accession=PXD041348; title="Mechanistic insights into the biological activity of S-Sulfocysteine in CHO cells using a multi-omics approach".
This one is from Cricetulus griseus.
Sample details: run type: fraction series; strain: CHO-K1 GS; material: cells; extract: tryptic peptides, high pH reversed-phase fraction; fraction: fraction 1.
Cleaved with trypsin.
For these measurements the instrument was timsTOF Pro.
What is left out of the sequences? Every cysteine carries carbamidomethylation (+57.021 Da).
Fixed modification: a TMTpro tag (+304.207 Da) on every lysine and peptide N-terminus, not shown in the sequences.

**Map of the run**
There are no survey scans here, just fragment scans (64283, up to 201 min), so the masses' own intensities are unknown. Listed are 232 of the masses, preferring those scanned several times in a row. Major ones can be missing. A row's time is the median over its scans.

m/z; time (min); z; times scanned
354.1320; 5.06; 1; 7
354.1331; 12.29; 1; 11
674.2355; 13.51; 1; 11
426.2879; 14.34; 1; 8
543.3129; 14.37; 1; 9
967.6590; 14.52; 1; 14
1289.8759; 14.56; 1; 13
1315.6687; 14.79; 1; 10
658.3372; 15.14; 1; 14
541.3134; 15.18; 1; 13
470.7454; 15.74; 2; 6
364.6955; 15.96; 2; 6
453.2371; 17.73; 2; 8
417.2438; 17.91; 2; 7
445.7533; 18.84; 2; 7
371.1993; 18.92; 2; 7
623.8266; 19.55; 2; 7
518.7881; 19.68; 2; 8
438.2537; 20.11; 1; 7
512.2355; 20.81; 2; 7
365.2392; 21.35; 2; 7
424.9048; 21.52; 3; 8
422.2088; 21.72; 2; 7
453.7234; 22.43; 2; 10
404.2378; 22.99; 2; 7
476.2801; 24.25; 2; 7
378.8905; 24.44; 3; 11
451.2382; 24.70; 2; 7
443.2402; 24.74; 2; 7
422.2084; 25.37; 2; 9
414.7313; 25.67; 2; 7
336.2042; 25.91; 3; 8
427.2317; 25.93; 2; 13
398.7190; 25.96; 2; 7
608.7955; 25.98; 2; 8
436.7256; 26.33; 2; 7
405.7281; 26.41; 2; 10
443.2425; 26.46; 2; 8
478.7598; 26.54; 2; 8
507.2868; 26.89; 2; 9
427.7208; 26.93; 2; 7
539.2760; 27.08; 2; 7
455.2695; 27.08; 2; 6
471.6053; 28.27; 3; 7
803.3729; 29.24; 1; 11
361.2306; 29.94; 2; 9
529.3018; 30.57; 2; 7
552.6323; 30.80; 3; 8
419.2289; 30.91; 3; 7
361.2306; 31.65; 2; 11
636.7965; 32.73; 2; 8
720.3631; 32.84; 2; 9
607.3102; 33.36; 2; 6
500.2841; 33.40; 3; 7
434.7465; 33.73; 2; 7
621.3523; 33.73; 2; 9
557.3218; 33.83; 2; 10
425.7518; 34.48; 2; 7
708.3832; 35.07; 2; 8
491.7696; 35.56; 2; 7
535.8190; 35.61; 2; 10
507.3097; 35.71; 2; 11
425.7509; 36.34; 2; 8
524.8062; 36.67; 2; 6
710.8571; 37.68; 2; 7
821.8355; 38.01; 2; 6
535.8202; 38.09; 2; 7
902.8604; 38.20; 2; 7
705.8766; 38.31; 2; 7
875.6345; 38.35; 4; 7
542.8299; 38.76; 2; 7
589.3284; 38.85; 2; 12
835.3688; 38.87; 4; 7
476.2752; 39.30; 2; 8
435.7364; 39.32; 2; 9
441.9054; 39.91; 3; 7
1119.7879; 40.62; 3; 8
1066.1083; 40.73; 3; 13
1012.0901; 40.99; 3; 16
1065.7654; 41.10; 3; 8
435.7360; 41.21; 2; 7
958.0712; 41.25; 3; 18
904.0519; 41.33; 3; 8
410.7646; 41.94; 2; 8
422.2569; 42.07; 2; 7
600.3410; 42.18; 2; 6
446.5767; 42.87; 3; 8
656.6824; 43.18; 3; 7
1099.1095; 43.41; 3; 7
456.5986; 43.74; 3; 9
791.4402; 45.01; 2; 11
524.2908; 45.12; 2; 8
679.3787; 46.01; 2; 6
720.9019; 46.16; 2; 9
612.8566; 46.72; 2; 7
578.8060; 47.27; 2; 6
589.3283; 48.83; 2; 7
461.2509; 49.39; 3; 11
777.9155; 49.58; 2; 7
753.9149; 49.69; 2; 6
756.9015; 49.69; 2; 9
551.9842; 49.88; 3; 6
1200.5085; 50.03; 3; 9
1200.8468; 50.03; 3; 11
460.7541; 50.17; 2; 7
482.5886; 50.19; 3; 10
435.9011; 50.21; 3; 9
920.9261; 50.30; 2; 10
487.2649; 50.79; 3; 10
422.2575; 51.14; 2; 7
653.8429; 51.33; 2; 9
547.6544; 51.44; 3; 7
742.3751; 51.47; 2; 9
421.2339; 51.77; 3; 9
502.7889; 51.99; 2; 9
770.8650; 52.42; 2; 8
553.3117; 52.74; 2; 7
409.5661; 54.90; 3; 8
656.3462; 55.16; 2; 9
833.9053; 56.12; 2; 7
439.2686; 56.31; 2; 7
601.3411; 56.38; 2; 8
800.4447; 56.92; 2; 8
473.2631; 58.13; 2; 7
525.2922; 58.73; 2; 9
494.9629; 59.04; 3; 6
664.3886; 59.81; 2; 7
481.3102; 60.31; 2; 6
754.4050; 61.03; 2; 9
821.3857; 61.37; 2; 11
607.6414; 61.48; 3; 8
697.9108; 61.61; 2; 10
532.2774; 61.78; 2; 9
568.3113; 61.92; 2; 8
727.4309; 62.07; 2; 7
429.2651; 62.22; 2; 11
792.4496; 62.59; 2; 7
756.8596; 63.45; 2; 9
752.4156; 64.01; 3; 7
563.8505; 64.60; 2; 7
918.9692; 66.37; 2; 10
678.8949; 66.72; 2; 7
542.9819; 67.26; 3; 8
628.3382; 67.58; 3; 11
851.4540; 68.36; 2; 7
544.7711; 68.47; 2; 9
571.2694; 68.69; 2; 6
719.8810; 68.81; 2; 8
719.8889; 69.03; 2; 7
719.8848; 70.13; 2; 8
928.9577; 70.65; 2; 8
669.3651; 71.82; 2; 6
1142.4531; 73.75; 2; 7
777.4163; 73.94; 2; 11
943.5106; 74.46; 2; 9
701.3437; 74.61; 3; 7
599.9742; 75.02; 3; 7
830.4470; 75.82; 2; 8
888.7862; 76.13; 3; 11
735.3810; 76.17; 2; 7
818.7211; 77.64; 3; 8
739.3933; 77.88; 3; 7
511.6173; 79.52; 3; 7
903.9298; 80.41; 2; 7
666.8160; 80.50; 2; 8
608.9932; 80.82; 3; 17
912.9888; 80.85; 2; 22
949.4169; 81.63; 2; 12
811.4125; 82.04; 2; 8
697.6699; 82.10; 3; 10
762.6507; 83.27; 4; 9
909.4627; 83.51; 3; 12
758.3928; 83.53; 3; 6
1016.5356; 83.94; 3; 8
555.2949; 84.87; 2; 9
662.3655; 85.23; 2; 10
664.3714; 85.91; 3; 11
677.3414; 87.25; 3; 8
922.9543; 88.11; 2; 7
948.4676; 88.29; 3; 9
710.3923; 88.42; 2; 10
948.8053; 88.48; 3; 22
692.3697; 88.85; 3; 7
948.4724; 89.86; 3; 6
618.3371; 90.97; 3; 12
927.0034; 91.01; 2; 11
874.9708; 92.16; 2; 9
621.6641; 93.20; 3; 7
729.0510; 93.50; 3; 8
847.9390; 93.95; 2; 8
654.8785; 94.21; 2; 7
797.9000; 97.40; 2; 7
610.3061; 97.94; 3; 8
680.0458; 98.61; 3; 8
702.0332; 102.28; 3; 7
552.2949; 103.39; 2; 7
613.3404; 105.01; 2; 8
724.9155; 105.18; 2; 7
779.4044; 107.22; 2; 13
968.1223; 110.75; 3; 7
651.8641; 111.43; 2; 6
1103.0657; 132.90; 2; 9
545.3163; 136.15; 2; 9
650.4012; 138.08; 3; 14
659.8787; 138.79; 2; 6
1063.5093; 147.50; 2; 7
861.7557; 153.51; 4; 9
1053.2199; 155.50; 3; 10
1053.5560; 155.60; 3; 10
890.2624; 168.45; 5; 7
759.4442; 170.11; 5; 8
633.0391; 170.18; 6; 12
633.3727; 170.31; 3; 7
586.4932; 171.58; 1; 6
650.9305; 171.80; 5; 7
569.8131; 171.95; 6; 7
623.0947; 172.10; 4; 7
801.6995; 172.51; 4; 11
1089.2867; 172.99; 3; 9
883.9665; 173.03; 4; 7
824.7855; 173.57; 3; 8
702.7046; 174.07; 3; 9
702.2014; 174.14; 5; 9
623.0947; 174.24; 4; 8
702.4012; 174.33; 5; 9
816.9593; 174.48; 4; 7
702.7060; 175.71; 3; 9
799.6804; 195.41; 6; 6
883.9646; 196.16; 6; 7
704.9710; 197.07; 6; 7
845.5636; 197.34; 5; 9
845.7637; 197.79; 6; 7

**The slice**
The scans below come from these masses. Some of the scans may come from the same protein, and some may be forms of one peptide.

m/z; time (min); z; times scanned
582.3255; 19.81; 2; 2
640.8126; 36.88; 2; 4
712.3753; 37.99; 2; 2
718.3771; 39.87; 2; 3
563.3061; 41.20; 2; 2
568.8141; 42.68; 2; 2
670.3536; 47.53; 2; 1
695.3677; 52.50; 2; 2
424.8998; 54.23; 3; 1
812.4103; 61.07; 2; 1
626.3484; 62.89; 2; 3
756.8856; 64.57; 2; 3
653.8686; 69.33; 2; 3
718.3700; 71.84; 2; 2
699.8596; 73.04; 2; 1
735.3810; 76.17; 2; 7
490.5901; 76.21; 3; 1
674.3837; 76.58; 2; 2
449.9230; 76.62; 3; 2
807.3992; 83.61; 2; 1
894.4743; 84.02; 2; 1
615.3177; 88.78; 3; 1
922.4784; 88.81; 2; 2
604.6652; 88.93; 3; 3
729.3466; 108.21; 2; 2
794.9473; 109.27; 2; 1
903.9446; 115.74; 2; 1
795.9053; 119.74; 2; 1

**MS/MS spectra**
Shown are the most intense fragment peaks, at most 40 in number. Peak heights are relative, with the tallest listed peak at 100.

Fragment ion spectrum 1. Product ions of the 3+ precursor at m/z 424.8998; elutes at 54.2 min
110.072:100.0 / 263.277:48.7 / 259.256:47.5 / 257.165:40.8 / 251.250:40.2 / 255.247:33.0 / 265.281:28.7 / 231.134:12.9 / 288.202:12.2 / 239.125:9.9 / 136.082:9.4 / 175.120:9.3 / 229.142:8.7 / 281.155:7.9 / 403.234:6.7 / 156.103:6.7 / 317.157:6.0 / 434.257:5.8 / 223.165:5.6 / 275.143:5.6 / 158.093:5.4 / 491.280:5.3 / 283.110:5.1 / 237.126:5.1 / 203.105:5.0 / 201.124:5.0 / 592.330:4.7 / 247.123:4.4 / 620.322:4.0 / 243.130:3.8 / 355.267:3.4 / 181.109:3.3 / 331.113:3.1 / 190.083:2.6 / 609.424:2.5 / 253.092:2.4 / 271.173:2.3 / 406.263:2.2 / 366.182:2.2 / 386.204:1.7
Peak labels: immonium H = 110.072; y1-NH3 = 158.093; y1 = 175.120; y2-NH3 = 271.173; y2 = 288.202; y3-NH3 = 386.204; y3 = 403.234; a1 = 406.263; b1 = 434.257; b2 = 491.280; a3 = 592.330; b3 = 620.322
Rank 1: EGELHDLR
Reliability: more likely than not

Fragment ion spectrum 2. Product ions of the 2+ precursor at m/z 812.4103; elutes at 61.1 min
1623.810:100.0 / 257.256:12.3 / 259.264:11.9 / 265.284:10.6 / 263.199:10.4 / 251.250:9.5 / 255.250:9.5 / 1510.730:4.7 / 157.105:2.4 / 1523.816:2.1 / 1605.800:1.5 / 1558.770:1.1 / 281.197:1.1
Peak labels: prec = 1623.810
Rank 1: ESSSPASADRAEL
Reliability: about even

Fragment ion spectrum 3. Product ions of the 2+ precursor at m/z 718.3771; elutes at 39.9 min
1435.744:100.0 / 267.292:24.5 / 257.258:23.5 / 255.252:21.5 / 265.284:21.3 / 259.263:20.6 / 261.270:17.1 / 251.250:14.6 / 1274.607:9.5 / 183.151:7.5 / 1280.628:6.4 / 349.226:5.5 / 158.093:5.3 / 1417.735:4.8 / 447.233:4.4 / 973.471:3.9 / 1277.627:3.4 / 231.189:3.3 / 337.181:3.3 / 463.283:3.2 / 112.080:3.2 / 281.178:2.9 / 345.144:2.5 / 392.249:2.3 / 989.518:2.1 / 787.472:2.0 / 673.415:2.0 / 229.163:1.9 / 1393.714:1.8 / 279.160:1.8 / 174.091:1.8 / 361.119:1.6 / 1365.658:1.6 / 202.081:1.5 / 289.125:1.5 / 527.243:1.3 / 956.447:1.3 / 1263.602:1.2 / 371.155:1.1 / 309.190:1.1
Peak labels: y1-NH3 = 158.093; b1 = 392.249; y4 = 447.233; b2 = 463.283; b4 = 673.415; b5 = 787.472; y9-NH3 = 956.447; y9 = 973.471; b7 = 989.518; prec = 1435.744
Rank 1: SAPINSDSQGR
Reliability: highly likely

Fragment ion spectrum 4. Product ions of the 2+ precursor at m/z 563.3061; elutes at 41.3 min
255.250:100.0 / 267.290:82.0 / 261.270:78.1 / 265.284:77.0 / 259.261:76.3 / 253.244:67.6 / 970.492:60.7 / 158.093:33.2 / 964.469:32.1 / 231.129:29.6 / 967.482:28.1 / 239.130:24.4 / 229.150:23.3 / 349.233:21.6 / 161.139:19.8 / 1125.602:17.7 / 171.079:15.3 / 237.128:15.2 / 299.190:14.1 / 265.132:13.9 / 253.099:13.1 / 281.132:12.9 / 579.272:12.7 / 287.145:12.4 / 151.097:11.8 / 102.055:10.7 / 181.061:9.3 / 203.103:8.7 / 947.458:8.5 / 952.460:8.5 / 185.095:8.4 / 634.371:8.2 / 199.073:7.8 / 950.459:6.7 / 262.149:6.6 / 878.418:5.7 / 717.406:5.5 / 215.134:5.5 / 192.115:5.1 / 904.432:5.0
Peak labels: immonium E = 102.055; y1-NH3 = 158.093; y2 = 262.149; y5-H2O++ = 281.132; y5 = 579.272; b3 = 634.371; b4-H2O = 717.406; prec = 1125.602
Rank 1: LESTESR
Reliability: highly likely

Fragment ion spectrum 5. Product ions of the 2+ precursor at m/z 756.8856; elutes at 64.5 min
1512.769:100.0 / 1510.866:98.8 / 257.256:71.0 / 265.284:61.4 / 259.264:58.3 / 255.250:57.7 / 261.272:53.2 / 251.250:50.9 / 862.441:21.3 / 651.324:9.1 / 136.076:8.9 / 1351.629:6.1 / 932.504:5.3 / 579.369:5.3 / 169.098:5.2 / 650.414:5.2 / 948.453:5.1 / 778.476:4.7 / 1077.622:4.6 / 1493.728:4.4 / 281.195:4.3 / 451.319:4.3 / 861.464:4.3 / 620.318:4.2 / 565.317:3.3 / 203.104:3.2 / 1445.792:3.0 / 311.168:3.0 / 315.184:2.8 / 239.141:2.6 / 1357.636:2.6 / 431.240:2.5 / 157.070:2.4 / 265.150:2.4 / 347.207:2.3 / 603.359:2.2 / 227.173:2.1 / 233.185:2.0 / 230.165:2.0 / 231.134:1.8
Peak labels: nothing assigned
Rank 1: no reliable match

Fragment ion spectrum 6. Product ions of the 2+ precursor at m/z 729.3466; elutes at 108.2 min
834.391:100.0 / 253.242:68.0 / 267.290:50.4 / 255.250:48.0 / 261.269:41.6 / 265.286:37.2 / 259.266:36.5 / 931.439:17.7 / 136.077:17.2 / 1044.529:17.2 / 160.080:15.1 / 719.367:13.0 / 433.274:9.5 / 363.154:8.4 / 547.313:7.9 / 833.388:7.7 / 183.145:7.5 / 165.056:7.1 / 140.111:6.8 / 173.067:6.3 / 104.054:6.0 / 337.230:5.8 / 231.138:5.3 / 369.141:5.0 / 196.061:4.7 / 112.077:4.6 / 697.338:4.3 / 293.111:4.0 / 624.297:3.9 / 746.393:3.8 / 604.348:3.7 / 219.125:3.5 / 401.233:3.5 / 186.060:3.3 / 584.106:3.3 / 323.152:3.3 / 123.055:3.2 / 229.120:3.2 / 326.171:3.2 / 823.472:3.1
Peak labels: immonium M = 104.054; immonium Y = 136.077; internal DPL = 326.171; b1 = 433.274; b2 = 547.313; b3 = 604.348; y5 = 624.297; b4 = 719.367; b5 = 834.391; b6 = 931.439; b7 = 1044.529
Rank 1: QNGDDPLMTY
Reliability: almost certain

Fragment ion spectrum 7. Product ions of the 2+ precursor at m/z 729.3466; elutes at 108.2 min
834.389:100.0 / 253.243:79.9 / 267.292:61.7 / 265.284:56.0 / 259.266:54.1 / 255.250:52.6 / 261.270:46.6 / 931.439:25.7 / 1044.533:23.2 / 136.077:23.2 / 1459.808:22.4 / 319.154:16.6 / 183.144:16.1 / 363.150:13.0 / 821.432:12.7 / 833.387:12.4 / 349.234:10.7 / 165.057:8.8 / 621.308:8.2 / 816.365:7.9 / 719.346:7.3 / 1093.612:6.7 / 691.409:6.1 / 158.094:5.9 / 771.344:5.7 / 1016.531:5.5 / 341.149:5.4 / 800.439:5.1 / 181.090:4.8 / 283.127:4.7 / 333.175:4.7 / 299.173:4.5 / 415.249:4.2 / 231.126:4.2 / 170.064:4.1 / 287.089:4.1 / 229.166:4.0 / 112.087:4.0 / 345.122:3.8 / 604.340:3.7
Same precursor as scan 6 and at about the same time. Shared peaks include that scan's b3, b5, b6 and b7.
Peak labels: immonium Y = 136.077; y2 = 283.127; b3 = 604.340; b5-H2O = 816.365; b5 = 834.389; b6 = 931.439; a7 = 1016.531; b7 = 1044.533
Rank 1: QNGDDPLMTY
Reliability: almost certain

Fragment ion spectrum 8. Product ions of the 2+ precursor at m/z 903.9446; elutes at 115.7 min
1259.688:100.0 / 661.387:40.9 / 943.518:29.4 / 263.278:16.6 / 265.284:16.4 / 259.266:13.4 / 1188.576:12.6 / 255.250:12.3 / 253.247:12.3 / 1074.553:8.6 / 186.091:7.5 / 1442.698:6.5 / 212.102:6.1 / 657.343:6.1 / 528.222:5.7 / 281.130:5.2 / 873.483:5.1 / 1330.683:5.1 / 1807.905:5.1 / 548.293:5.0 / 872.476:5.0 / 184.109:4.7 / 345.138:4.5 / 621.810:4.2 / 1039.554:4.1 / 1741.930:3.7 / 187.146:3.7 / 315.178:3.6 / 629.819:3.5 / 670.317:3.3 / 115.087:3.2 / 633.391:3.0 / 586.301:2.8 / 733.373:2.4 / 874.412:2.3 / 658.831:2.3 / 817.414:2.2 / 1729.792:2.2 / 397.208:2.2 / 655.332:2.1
Peak labels: internal PNAMN = 528.222; b2 = 548.293; a3 = 633.391; b3 = 661.387; b5 = 872.476; b5 13C = 873.483; b6 = 943.518; b7 = 1074.553; b10 = 1330.683; b11-NH3 = 1442.698
Rank 1: QDLPNAMNAAEITD
Reliability: more likely than not

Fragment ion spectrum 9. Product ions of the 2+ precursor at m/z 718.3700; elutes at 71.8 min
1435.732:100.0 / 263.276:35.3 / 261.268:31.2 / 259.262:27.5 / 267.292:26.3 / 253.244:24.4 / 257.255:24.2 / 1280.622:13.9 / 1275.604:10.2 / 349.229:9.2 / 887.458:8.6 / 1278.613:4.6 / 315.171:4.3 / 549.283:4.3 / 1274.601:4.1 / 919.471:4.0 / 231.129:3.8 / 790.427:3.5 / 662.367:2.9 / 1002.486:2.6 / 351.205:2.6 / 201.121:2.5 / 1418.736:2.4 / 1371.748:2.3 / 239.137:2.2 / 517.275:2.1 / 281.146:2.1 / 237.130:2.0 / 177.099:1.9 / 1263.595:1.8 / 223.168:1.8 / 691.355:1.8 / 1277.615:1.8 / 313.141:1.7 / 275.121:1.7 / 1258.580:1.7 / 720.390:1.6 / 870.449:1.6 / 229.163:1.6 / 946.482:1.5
Peak labels: y4 = 517.275; b2 = 549.283; b3 = 662.367; b4 = 790.427; y7 = 887.458; b5 = 919.471; y8 = 1002.486; prec = 1435.732
Rank 1: EDLQELNDR
Reliability: highly likely

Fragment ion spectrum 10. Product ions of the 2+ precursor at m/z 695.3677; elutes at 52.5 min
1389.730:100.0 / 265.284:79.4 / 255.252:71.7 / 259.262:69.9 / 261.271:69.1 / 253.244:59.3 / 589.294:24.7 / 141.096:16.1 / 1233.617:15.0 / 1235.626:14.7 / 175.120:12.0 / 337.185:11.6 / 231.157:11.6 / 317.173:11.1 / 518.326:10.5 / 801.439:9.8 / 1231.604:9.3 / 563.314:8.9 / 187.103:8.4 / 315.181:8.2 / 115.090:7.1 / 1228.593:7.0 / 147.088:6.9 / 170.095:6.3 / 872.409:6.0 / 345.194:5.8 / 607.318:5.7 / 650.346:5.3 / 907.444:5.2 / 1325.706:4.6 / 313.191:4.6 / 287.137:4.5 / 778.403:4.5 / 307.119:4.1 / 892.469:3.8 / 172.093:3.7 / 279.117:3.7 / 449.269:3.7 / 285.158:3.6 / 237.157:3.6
Peak labels: y1 = 175.120; y2-NH3 = 287.137; b3 = 518.326; y5 = 589.294; b6 = 801.439; y8 = 872.409; prec = 1389.730
Rank 1: AAAPADVGEER
Reliability: highly likely

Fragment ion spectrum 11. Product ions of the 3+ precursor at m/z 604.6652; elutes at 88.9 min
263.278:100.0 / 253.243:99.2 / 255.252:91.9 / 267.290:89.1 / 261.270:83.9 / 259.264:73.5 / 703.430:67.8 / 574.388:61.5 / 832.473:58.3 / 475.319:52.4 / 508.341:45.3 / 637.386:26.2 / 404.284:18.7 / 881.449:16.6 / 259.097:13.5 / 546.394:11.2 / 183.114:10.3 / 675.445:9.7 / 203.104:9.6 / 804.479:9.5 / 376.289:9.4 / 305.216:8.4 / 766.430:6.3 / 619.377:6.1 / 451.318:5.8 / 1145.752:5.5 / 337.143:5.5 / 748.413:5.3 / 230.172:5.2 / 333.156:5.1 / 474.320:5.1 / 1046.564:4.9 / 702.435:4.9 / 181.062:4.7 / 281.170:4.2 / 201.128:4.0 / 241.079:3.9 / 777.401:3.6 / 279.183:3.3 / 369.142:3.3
Peak labels: tag ion = 305.216; a1 = 376.289; b1 = 404.284; y1 = 451.318; b2 = 475.319; y2 = 508.341; a3 = 546.394; b3 = 574.388; y3-H2O = 619.377; y3 = 637.386; b4 = 703.430; y4-H2O = 748.413; y4 = 766.430; a5 = 804.479; b5 = 832.473; y5 = 881.449; b7 = 1046.564
Rank 1: VAVEEVDEEGK
Reliability: almost certain

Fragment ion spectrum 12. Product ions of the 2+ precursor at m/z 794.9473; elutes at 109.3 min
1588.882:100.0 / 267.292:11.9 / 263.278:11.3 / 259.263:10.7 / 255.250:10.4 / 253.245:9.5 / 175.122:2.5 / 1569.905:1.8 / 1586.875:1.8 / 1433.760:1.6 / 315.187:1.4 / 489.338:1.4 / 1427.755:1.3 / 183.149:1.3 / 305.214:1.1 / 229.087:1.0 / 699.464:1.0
Peak labels: y1 = 175.122; tag ion = 305.214; prec = 1588.882
Rank 1: EELQAIESPLR
Reliability: about even

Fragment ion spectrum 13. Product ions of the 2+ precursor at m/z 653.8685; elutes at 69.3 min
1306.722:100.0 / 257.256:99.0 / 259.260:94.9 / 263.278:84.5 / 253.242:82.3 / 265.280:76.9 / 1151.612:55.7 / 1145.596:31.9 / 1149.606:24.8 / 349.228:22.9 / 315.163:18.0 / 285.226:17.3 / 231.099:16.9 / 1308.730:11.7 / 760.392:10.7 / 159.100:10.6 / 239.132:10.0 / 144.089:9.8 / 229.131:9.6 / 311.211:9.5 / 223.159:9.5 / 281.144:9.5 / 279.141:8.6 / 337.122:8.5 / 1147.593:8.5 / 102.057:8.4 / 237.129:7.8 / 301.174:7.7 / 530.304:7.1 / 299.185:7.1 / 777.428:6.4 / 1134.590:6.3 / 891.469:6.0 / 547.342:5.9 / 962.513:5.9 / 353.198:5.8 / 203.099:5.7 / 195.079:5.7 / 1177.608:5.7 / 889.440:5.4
Peak labels: y5 = 530.304; b2 = 547.342; y7 = 760.392; b4 = 777.428; y8 = 889.440; b5 = 891.469; b6 = 962.513; prec = 1306.722
Rank 1: LETENAGLR
Reliability: highly likely

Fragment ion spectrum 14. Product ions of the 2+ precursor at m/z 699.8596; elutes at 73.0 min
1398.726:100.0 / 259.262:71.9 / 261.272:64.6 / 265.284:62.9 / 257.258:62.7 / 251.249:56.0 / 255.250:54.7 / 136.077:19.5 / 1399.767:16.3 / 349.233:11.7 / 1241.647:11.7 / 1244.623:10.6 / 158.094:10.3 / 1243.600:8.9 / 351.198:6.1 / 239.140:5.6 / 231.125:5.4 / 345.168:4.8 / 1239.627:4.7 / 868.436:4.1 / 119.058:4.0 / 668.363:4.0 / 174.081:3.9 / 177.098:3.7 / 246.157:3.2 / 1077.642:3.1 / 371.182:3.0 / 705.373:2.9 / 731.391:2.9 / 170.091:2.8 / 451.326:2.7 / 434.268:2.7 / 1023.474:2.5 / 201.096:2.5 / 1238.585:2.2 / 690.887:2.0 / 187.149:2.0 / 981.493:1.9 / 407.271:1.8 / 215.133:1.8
Peak labels: immonium Y = 136.077; y1-NH3 = 158.094; y2 = 246.157; b3 = 668.363; b5 = 868.436; y9 = 1023.474; prec = 1398.726
Rank 1: AYEAELGDAR
Reliability: less likely

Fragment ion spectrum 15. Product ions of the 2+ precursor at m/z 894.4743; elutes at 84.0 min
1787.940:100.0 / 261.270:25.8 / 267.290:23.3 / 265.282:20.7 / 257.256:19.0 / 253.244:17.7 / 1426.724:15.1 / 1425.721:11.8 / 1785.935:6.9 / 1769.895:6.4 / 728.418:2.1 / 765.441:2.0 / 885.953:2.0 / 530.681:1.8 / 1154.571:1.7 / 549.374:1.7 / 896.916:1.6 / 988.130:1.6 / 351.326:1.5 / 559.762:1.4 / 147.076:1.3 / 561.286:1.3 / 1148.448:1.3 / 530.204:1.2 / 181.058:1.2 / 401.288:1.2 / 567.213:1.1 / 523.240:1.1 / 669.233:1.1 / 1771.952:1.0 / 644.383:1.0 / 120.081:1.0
Peak labels: immonium F = 120.081; y4 = 765.441; prec-NH3++ = 885.953; prec = 1787.940
Rank 1: DNDFLNEGQK
Reliability: less likely
Alternatives: DNDFINEGQK, less likely
Mass alone cannot separate the I and L versions.

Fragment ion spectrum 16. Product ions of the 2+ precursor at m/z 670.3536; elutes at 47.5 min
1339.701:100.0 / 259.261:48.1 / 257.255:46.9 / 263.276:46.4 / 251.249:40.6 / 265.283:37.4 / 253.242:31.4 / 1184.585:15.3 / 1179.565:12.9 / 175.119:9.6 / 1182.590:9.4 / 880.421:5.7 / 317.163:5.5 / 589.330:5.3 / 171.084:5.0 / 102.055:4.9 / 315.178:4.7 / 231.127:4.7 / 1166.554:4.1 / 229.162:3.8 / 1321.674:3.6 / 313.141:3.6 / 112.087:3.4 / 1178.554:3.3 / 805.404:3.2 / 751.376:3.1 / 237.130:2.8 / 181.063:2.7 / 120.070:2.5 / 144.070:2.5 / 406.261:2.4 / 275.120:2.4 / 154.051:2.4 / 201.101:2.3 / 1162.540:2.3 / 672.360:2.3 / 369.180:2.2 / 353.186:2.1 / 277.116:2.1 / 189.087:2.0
Peak labels: immonium E = 102.055; immonium R-NH3 = 112.087; y1 = 175.119; b1 = 406.261; y5 = 589.330; b4 = 751.376; y7 = 805.404; b5 = 880.421; prec = 1339.701
Rank 1: TESEEVVSR
Reliability: more likely than not

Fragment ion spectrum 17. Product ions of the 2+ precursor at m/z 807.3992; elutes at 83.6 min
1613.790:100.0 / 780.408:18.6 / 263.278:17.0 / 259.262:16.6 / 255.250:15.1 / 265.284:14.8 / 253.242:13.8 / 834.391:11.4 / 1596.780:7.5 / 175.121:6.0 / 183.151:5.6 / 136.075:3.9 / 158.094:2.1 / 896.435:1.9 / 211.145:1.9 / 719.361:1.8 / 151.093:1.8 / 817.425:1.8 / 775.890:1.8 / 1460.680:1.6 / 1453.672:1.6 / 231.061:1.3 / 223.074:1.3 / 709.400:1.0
Compared with scan 6, the neutral mass is about 156.11 Da heavier. The peaks in common include that scan's b4 and b5. Moved by the same mass: that scan's y5 to 780.408 (y6 here).
Peak labels: immonium Y = 136.075; y1-NH3 = 158.094; y1 = 175.121; b4 = 719.361; y6 = 780.408; b5 = 834.391; prec = 1613.790
Rank 1: QNGDDPLMTYR
Reliability: highly likely

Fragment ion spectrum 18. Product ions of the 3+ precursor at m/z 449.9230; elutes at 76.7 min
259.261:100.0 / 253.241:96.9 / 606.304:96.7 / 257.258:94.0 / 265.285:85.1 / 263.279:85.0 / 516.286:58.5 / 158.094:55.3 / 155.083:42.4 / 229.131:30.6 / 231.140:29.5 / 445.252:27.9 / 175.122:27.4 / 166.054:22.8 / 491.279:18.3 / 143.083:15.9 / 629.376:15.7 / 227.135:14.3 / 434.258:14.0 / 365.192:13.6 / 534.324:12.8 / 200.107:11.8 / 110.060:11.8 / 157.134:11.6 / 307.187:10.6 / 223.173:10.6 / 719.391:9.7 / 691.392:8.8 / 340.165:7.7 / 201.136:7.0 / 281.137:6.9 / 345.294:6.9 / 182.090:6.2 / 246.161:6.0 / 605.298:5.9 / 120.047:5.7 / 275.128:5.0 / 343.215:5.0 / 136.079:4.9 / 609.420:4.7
Peak labels: y1-NH3 = 158.094; y1 = 175.122; y2-NH3 = 229.131; b1 = 434.258; y4 = 445.252; b2 = 491.279; y5 = 516.286; b3 = 606.304; y6 = 629.376; a4 = 691.392; b4 = 719.391
Rank 1: EGDLLAAQAR
Reliability: almost certain

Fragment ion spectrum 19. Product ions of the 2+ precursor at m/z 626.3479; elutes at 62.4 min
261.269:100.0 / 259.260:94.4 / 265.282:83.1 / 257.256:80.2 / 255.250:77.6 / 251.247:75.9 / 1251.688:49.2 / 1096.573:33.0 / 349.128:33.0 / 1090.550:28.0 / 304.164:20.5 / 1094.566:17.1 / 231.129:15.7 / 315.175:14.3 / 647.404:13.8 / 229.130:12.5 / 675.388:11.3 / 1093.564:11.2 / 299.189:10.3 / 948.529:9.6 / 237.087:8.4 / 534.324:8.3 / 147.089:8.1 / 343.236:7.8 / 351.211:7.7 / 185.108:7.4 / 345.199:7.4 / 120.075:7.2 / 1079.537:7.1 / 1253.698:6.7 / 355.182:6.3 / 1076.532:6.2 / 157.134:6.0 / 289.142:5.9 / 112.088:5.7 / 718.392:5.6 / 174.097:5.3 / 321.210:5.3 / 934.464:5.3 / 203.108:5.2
Peak labels: immonium R-NH3 = 112.088; y2 = 304.164; b3 = 534.324; b4 = 647.404; b7 = 948.529; prec = 1251.688
Rank 1: ASALVSDER
Reliability: highly likely

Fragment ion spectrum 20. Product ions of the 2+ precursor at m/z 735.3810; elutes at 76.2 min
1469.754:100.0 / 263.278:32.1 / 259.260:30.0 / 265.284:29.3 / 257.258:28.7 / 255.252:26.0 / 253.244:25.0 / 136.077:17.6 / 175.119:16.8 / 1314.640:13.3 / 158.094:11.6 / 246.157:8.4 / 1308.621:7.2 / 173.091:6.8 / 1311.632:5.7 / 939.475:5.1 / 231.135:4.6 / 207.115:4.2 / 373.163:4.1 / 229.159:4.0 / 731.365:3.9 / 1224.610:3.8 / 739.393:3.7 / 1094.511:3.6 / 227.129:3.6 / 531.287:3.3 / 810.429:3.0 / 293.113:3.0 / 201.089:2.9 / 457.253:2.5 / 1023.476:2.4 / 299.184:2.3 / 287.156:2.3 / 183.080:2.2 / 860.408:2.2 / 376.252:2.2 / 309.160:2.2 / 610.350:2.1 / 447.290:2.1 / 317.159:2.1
Peak labels: immonium Y = 136.077; y1-NH3 = 158.094; y1 = 175.119; y2 = 246.157; b1 = 376.252; b2 = 447.290; y5 = 531.287; b3 = 610.350; y7 = 731.365; b4 = 739.393; b5 = 810.429; y8 = 860.408; b6 = 939.475; y9 = 1023.476; y10 = 1094.511; b9 = 1224.610; prec = 1469.754
Rank 1: AAYEAELGDAR
Reliability: almost certain

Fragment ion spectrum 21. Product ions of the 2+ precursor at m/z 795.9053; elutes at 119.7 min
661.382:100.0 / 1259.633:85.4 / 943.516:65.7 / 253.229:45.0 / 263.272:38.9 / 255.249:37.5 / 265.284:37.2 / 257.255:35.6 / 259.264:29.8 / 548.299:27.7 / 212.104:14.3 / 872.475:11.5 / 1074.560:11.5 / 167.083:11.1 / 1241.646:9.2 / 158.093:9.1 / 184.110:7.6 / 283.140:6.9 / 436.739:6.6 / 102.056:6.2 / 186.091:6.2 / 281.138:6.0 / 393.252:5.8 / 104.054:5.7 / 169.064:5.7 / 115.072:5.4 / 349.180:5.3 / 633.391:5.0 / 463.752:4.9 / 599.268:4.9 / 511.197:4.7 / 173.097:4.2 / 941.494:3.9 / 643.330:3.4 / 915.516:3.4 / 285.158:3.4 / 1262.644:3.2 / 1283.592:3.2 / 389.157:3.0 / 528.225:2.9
Peak labels: immonium E = 102.056; immonium M = 104.054; internal PN = 212.104; internal PNA = 283.140; internal PNAMN = 528.225; b2 = 548.299; a3 = 633.391; b3 = 661.382; b5 = 872.475; a6 = 915.516; b6 = 943.516; b7 = 1074.560; b9 = 1259.633
Rank 1: QDLPNAMNAAEI
Reliability: almost certain

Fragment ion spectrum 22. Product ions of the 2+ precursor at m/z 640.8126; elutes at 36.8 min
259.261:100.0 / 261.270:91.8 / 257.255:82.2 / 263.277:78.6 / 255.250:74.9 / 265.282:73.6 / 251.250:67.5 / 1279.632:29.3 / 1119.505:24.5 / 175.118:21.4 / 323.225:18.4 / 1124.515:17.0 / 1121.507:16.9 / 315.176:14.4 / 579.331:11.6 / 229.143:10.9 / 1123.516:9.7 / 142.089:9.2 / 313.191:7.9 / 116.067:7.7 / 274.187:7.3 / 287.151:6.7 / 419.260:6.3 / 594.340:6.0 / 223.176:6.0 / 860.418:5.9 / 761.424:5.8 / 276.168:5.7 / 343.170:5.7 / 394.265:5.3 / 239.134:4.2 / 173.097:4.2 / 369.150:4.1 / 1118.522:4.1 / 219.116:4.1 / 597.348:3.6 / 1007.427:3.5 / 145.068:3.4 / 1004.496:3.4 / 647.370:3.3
Peak labels: y1 = 175.118; y2 = 274.187; b1 = 419.260; b6 = 1007.427
Rank 1: NPSCEDVR
Reliability: highly likely

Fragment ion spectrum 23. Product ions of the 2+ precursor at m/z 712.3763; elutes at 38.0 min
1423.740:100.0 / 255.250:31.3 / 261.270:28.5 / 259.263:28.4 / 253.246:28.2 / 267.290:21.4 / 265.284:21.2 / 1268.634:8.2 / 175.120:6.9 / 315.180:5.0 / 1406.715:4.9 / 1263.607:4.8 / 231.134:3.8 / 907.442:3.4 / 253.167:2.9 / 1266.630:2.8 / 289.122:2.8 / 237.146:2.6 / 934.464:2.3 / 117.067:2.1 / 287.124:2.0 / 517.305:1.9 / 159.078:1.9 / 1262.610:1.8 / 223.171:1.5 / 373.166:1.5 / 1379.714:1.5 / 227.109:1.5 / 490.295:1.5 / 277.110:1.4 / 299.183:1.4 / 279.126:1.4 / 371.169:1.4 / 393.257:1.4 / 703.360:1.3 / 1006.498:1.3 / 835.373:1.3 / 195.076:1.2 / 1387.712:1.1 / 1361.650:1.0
Peak labels: y1 = 175.120; b2 = 490.295; y4 = 517.305; prec-H2O++ = 703.360; b7 = 907.442; y9 = 934.464; prec = 1423.740
Rank 1: NAGSGSETQLR
Reliability: highly likely

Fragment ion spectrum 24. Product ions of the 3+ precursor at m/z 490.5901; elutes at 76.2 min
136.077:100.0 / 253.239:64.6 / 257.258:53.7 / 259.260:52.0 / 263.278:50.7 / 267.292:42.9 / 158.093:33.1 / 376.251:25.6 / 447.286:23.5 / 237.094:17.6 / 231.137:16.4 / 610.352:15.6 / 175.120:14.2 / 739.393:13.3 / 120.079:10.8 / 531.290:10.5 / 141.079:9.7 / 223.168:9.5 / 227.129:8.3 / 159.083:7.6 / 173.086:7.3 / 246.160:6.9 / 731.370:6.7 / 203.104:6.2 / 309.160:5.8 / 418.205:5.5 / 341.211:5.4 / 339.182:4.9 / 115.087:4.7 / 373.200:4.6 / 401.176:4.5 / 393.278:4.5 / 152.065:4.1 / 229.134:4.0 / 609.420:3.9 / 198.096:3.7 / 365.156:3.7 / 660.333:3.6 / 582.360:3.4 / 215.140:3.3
The same neutral mass as scan 20, in a different charge state and at about the same time. Recurring here: scan 20's b1, b2, b3, b4, y1, y2, y5 and y7.
Peak labels: immonium Y = 136.077; y1-NH3 = 158.093; y1 = 175.120; y2-NH3 = 229.134; y2 = 246.160; b1 = 376.251; y4-NH3 = 401.176; y4 = 418.205; b2 = 447.286; y5 = 531.290; a3 = 582.360; b3 = 610.352; y6 = 660.333; y7 = 731.370; b4 = 739.393
Rank 1: AAYEAELGDAR
Reliability: almost certain

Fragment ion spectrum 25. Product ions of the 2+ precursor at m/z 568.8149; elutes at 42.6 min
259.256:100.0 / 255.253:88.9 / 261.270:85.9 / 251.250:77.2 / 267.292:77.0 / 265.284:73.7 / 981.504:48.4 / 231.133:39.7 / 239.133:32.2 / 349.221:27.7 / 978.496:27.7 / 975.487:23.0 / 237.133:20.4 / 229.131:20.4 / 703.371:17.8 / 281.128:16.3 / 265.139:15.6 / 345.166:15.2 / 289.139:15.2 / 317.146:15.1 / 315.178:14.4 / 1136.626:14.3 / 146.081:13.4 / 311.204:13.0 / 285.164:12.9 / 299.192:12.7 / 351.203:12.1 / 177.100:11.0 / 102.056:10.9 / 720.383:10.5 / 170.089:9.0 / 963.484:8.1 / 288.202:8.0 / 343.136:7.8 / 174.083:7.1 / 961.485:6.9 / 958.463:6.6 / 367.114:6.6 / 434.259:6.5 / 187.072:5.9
Peak labels: immonium E = 102.056; y2 = 288.202; b1 = 434.259; y7 = 703.371; b5 = 720.383; prec = 1136.626
Rank 1: EAASGELR
Reliability: highly likely

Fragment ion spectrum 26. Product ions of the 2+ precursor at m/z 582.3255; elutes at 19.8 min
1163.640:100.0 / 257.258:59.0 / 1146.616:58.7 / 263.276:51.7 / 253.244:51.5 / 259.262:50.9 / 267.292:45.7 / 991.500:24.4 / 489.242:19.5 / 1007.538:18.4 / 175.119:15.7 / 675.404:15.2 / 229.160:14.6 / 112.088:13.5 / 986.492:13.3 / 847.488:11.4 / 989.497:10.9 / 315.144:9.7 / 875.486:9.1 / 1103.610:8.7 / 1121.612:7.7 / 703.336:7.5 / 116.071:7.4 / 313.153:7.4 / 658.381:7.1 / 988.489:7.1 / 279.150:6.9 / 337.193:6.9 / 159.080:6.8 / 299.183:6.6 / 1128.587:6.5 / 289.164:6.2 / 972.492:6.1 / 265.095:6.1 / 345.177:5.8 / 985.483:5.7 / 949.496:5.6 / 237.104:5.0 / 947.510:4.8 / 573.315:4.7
Peak labels: immonium R-NH3 = 112.088; y1 = 175.119; y2 = 289.164; y4 = 489.242; prec-H2O++ = 573.315; b3-NH3 = 658.381; b3 = 675.404; y6 = 703.336; b5 = 875.486; b6-NH3 = 972.492; prec = 1163.640
Rank 1: RVDAENR
Reliability: highly likely

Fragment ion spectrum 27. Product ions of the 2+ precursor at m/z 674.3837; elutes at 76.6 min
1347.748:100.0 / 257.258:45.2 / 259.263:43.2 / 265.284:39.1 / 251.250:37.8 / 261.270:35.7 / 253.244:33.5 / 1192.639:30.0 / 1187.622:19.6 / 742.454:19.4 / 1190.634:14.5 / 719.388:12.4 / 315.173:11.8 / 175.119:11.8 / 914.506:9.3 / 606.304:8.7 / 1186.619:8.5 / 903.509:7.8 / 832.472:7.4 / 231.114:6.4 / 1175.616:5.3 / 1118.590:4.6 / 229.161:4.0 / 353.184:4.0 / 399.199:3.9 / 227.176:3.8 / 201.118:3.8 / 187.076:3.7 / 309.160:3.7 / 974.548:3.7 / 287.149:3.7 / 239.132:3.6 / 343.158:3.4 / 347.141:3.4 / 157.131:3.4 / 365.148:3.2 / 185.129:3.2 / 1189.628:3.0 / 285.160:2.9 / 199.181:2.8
The same neutral mass as scan 18, at another charge and at about the same time. The peaks in common include that scan's b3, b4 and y1.
Peak labels: y1 = 175.119; b3 = 606.304; b4 = 719.388; y7 = 742.454; b5 = 832.472; b6 = 903.509; y9 = 914.506; b7 = 974.548; prec = 1347.748
Rank 1: EGDLLAAQAR
Reliability: highly likely

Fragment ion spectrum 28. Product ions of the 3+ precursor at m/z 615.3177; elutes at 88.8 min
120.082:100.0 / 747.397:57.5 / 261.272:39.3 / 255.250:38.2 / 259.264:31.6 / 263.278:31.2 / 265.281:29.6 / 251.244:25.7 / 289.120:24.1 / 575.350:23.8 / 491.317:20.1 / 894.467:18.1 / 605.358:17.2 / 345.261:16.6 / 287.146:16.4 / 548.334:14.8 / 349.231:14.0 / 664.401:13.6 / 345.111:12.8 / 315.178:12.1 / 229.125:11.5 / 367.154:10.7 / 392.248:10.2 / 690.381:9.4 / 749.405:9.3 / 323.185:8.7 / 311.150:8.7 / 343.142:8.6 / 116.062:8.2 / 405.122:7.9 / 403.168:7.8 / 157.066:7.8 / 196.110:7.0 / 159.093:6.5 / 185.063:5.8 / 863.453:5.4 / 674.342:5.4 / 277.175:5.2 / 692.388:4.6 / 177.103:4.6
Peak labels: immonium F = 120.082; b1 = 392.248; b2 = 491.317; b3 = 548.334; y5 = 575.350; b4 = 605.358; y6 = 690.381; b5 = 692.388; y7 = 747.397; b6 = 749.405; b8 = 863.453; y8 = 894.467
Rank 1: SVGGSGGGSFGDSLVTR
Reliability: almost certain

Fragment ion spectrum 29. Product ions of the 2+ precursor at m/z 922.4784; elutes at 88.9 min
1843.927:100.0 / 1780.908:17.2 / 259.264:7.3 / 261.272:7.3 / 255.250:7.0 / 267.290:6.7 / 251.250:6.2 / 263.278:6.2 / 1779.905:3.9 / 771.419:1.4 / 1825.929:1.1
Peak labels: nothing assigned
Rank 1: SVGGSGGGSFGDSLVTR
Reliability: about even

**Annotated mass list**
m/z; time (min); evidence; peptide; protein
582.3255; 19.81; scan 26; RVDAENR; Lmna
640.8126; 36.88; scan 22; NPSCEDVR; Mepce
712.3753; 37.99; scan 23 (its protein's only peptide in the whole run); NAGSGSETQLR; Nucleolar MIF4G domain-containing protein 1 (A0A8C2MMT3) (rests on one peptide)
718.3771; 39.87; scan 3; SAPINSDSQGR; Pip4k2b
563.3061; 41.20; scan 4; LESTESR; Lmna
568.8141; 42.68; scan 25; EAASGELR; Mepce
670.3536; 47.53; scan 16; TESEEVVSR (uncertain); Lmna, if the peptide is right
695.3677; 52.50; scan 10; AAAPADVGEER; Mepce
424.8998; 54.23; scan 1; EGELHDLR (uncertain); Lmna, if the peptide is right
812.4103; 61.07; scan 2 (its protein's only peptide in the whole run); ESSSPASADRAEL (uncertain); L-methionine (R)-S-oxide reductase (A0A061IQZ3), if the peptide is right (rests on one peptide)
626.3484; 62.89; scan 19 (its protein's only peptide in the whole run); ASALVSDER; Letmd1 (rests on one peptide)
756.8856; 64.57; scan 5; unlabelled; -
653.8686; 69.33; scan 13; LETENAGLR; Lmna
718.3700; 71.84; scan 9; EDLQELNDR; Lmna
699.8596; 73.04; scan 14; AYEAELGDAR (only a guess); Lmna, if the peptide is right
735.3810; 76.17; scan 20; AAYEAELGDAR; Lmna
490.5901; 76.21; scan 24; AAYEAELGDAR; Lmna
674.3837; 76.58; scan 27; EGDLLAAQAR; Lmna
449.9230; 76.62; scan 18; EGDLLAAQAR; Lmna
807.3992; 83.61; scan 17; QNGDDPLMTYR; Lmna
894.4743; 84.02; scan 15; DNDFLNEGQK (only a guess); Pip4k2b, if the peptide is right
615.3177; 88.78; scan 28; SVGGSGGGSFGDSLVTR; Lmna
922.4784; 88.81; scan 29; SVGGSGGGSFGDSLVTR (uncertain); Lmna, if the peptide is right
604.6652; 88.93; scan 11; VAVEEVDEEGK; Lmna
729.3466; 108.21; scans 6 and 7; QNGDDPLMTY; Lmna
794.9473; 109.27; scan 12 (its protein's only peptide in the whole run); EELQAIESPLR (uncertain); Constitutive coactivator of peroxisome proliferator-activated receptor gamma (G3HNT8), if the peptide is right (rests on one peptide)
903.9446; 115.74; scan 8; QDLPNAMNAAEITD (uncertain); Arf1, if the peptide is right
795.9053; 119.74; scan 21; QDLPNAMNAAEI; Arf1

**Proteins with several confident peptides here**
- Scans 4, 6, 7, 9, 11, 13, 17, 18, 20, 24, 26, 27 and 28: 10 peptides of Prelamin-A/C (Lmna, A0A9J7J7R1). These scans cover residues 83-91, 102-110, 129-139, 174-183, 240-246, 471-477, 490-500, 522-532 and 677-693 of its 713 residues. Scans 1, 14, 16 and 29 may belong here too.
- Scans 10, 22 and 25: 3 peptides of RNA methyltransferase (Mepce, A0A3L7HLY4). These scans cover residues 37-44, 80-90 and 403-410 of its 666 residues.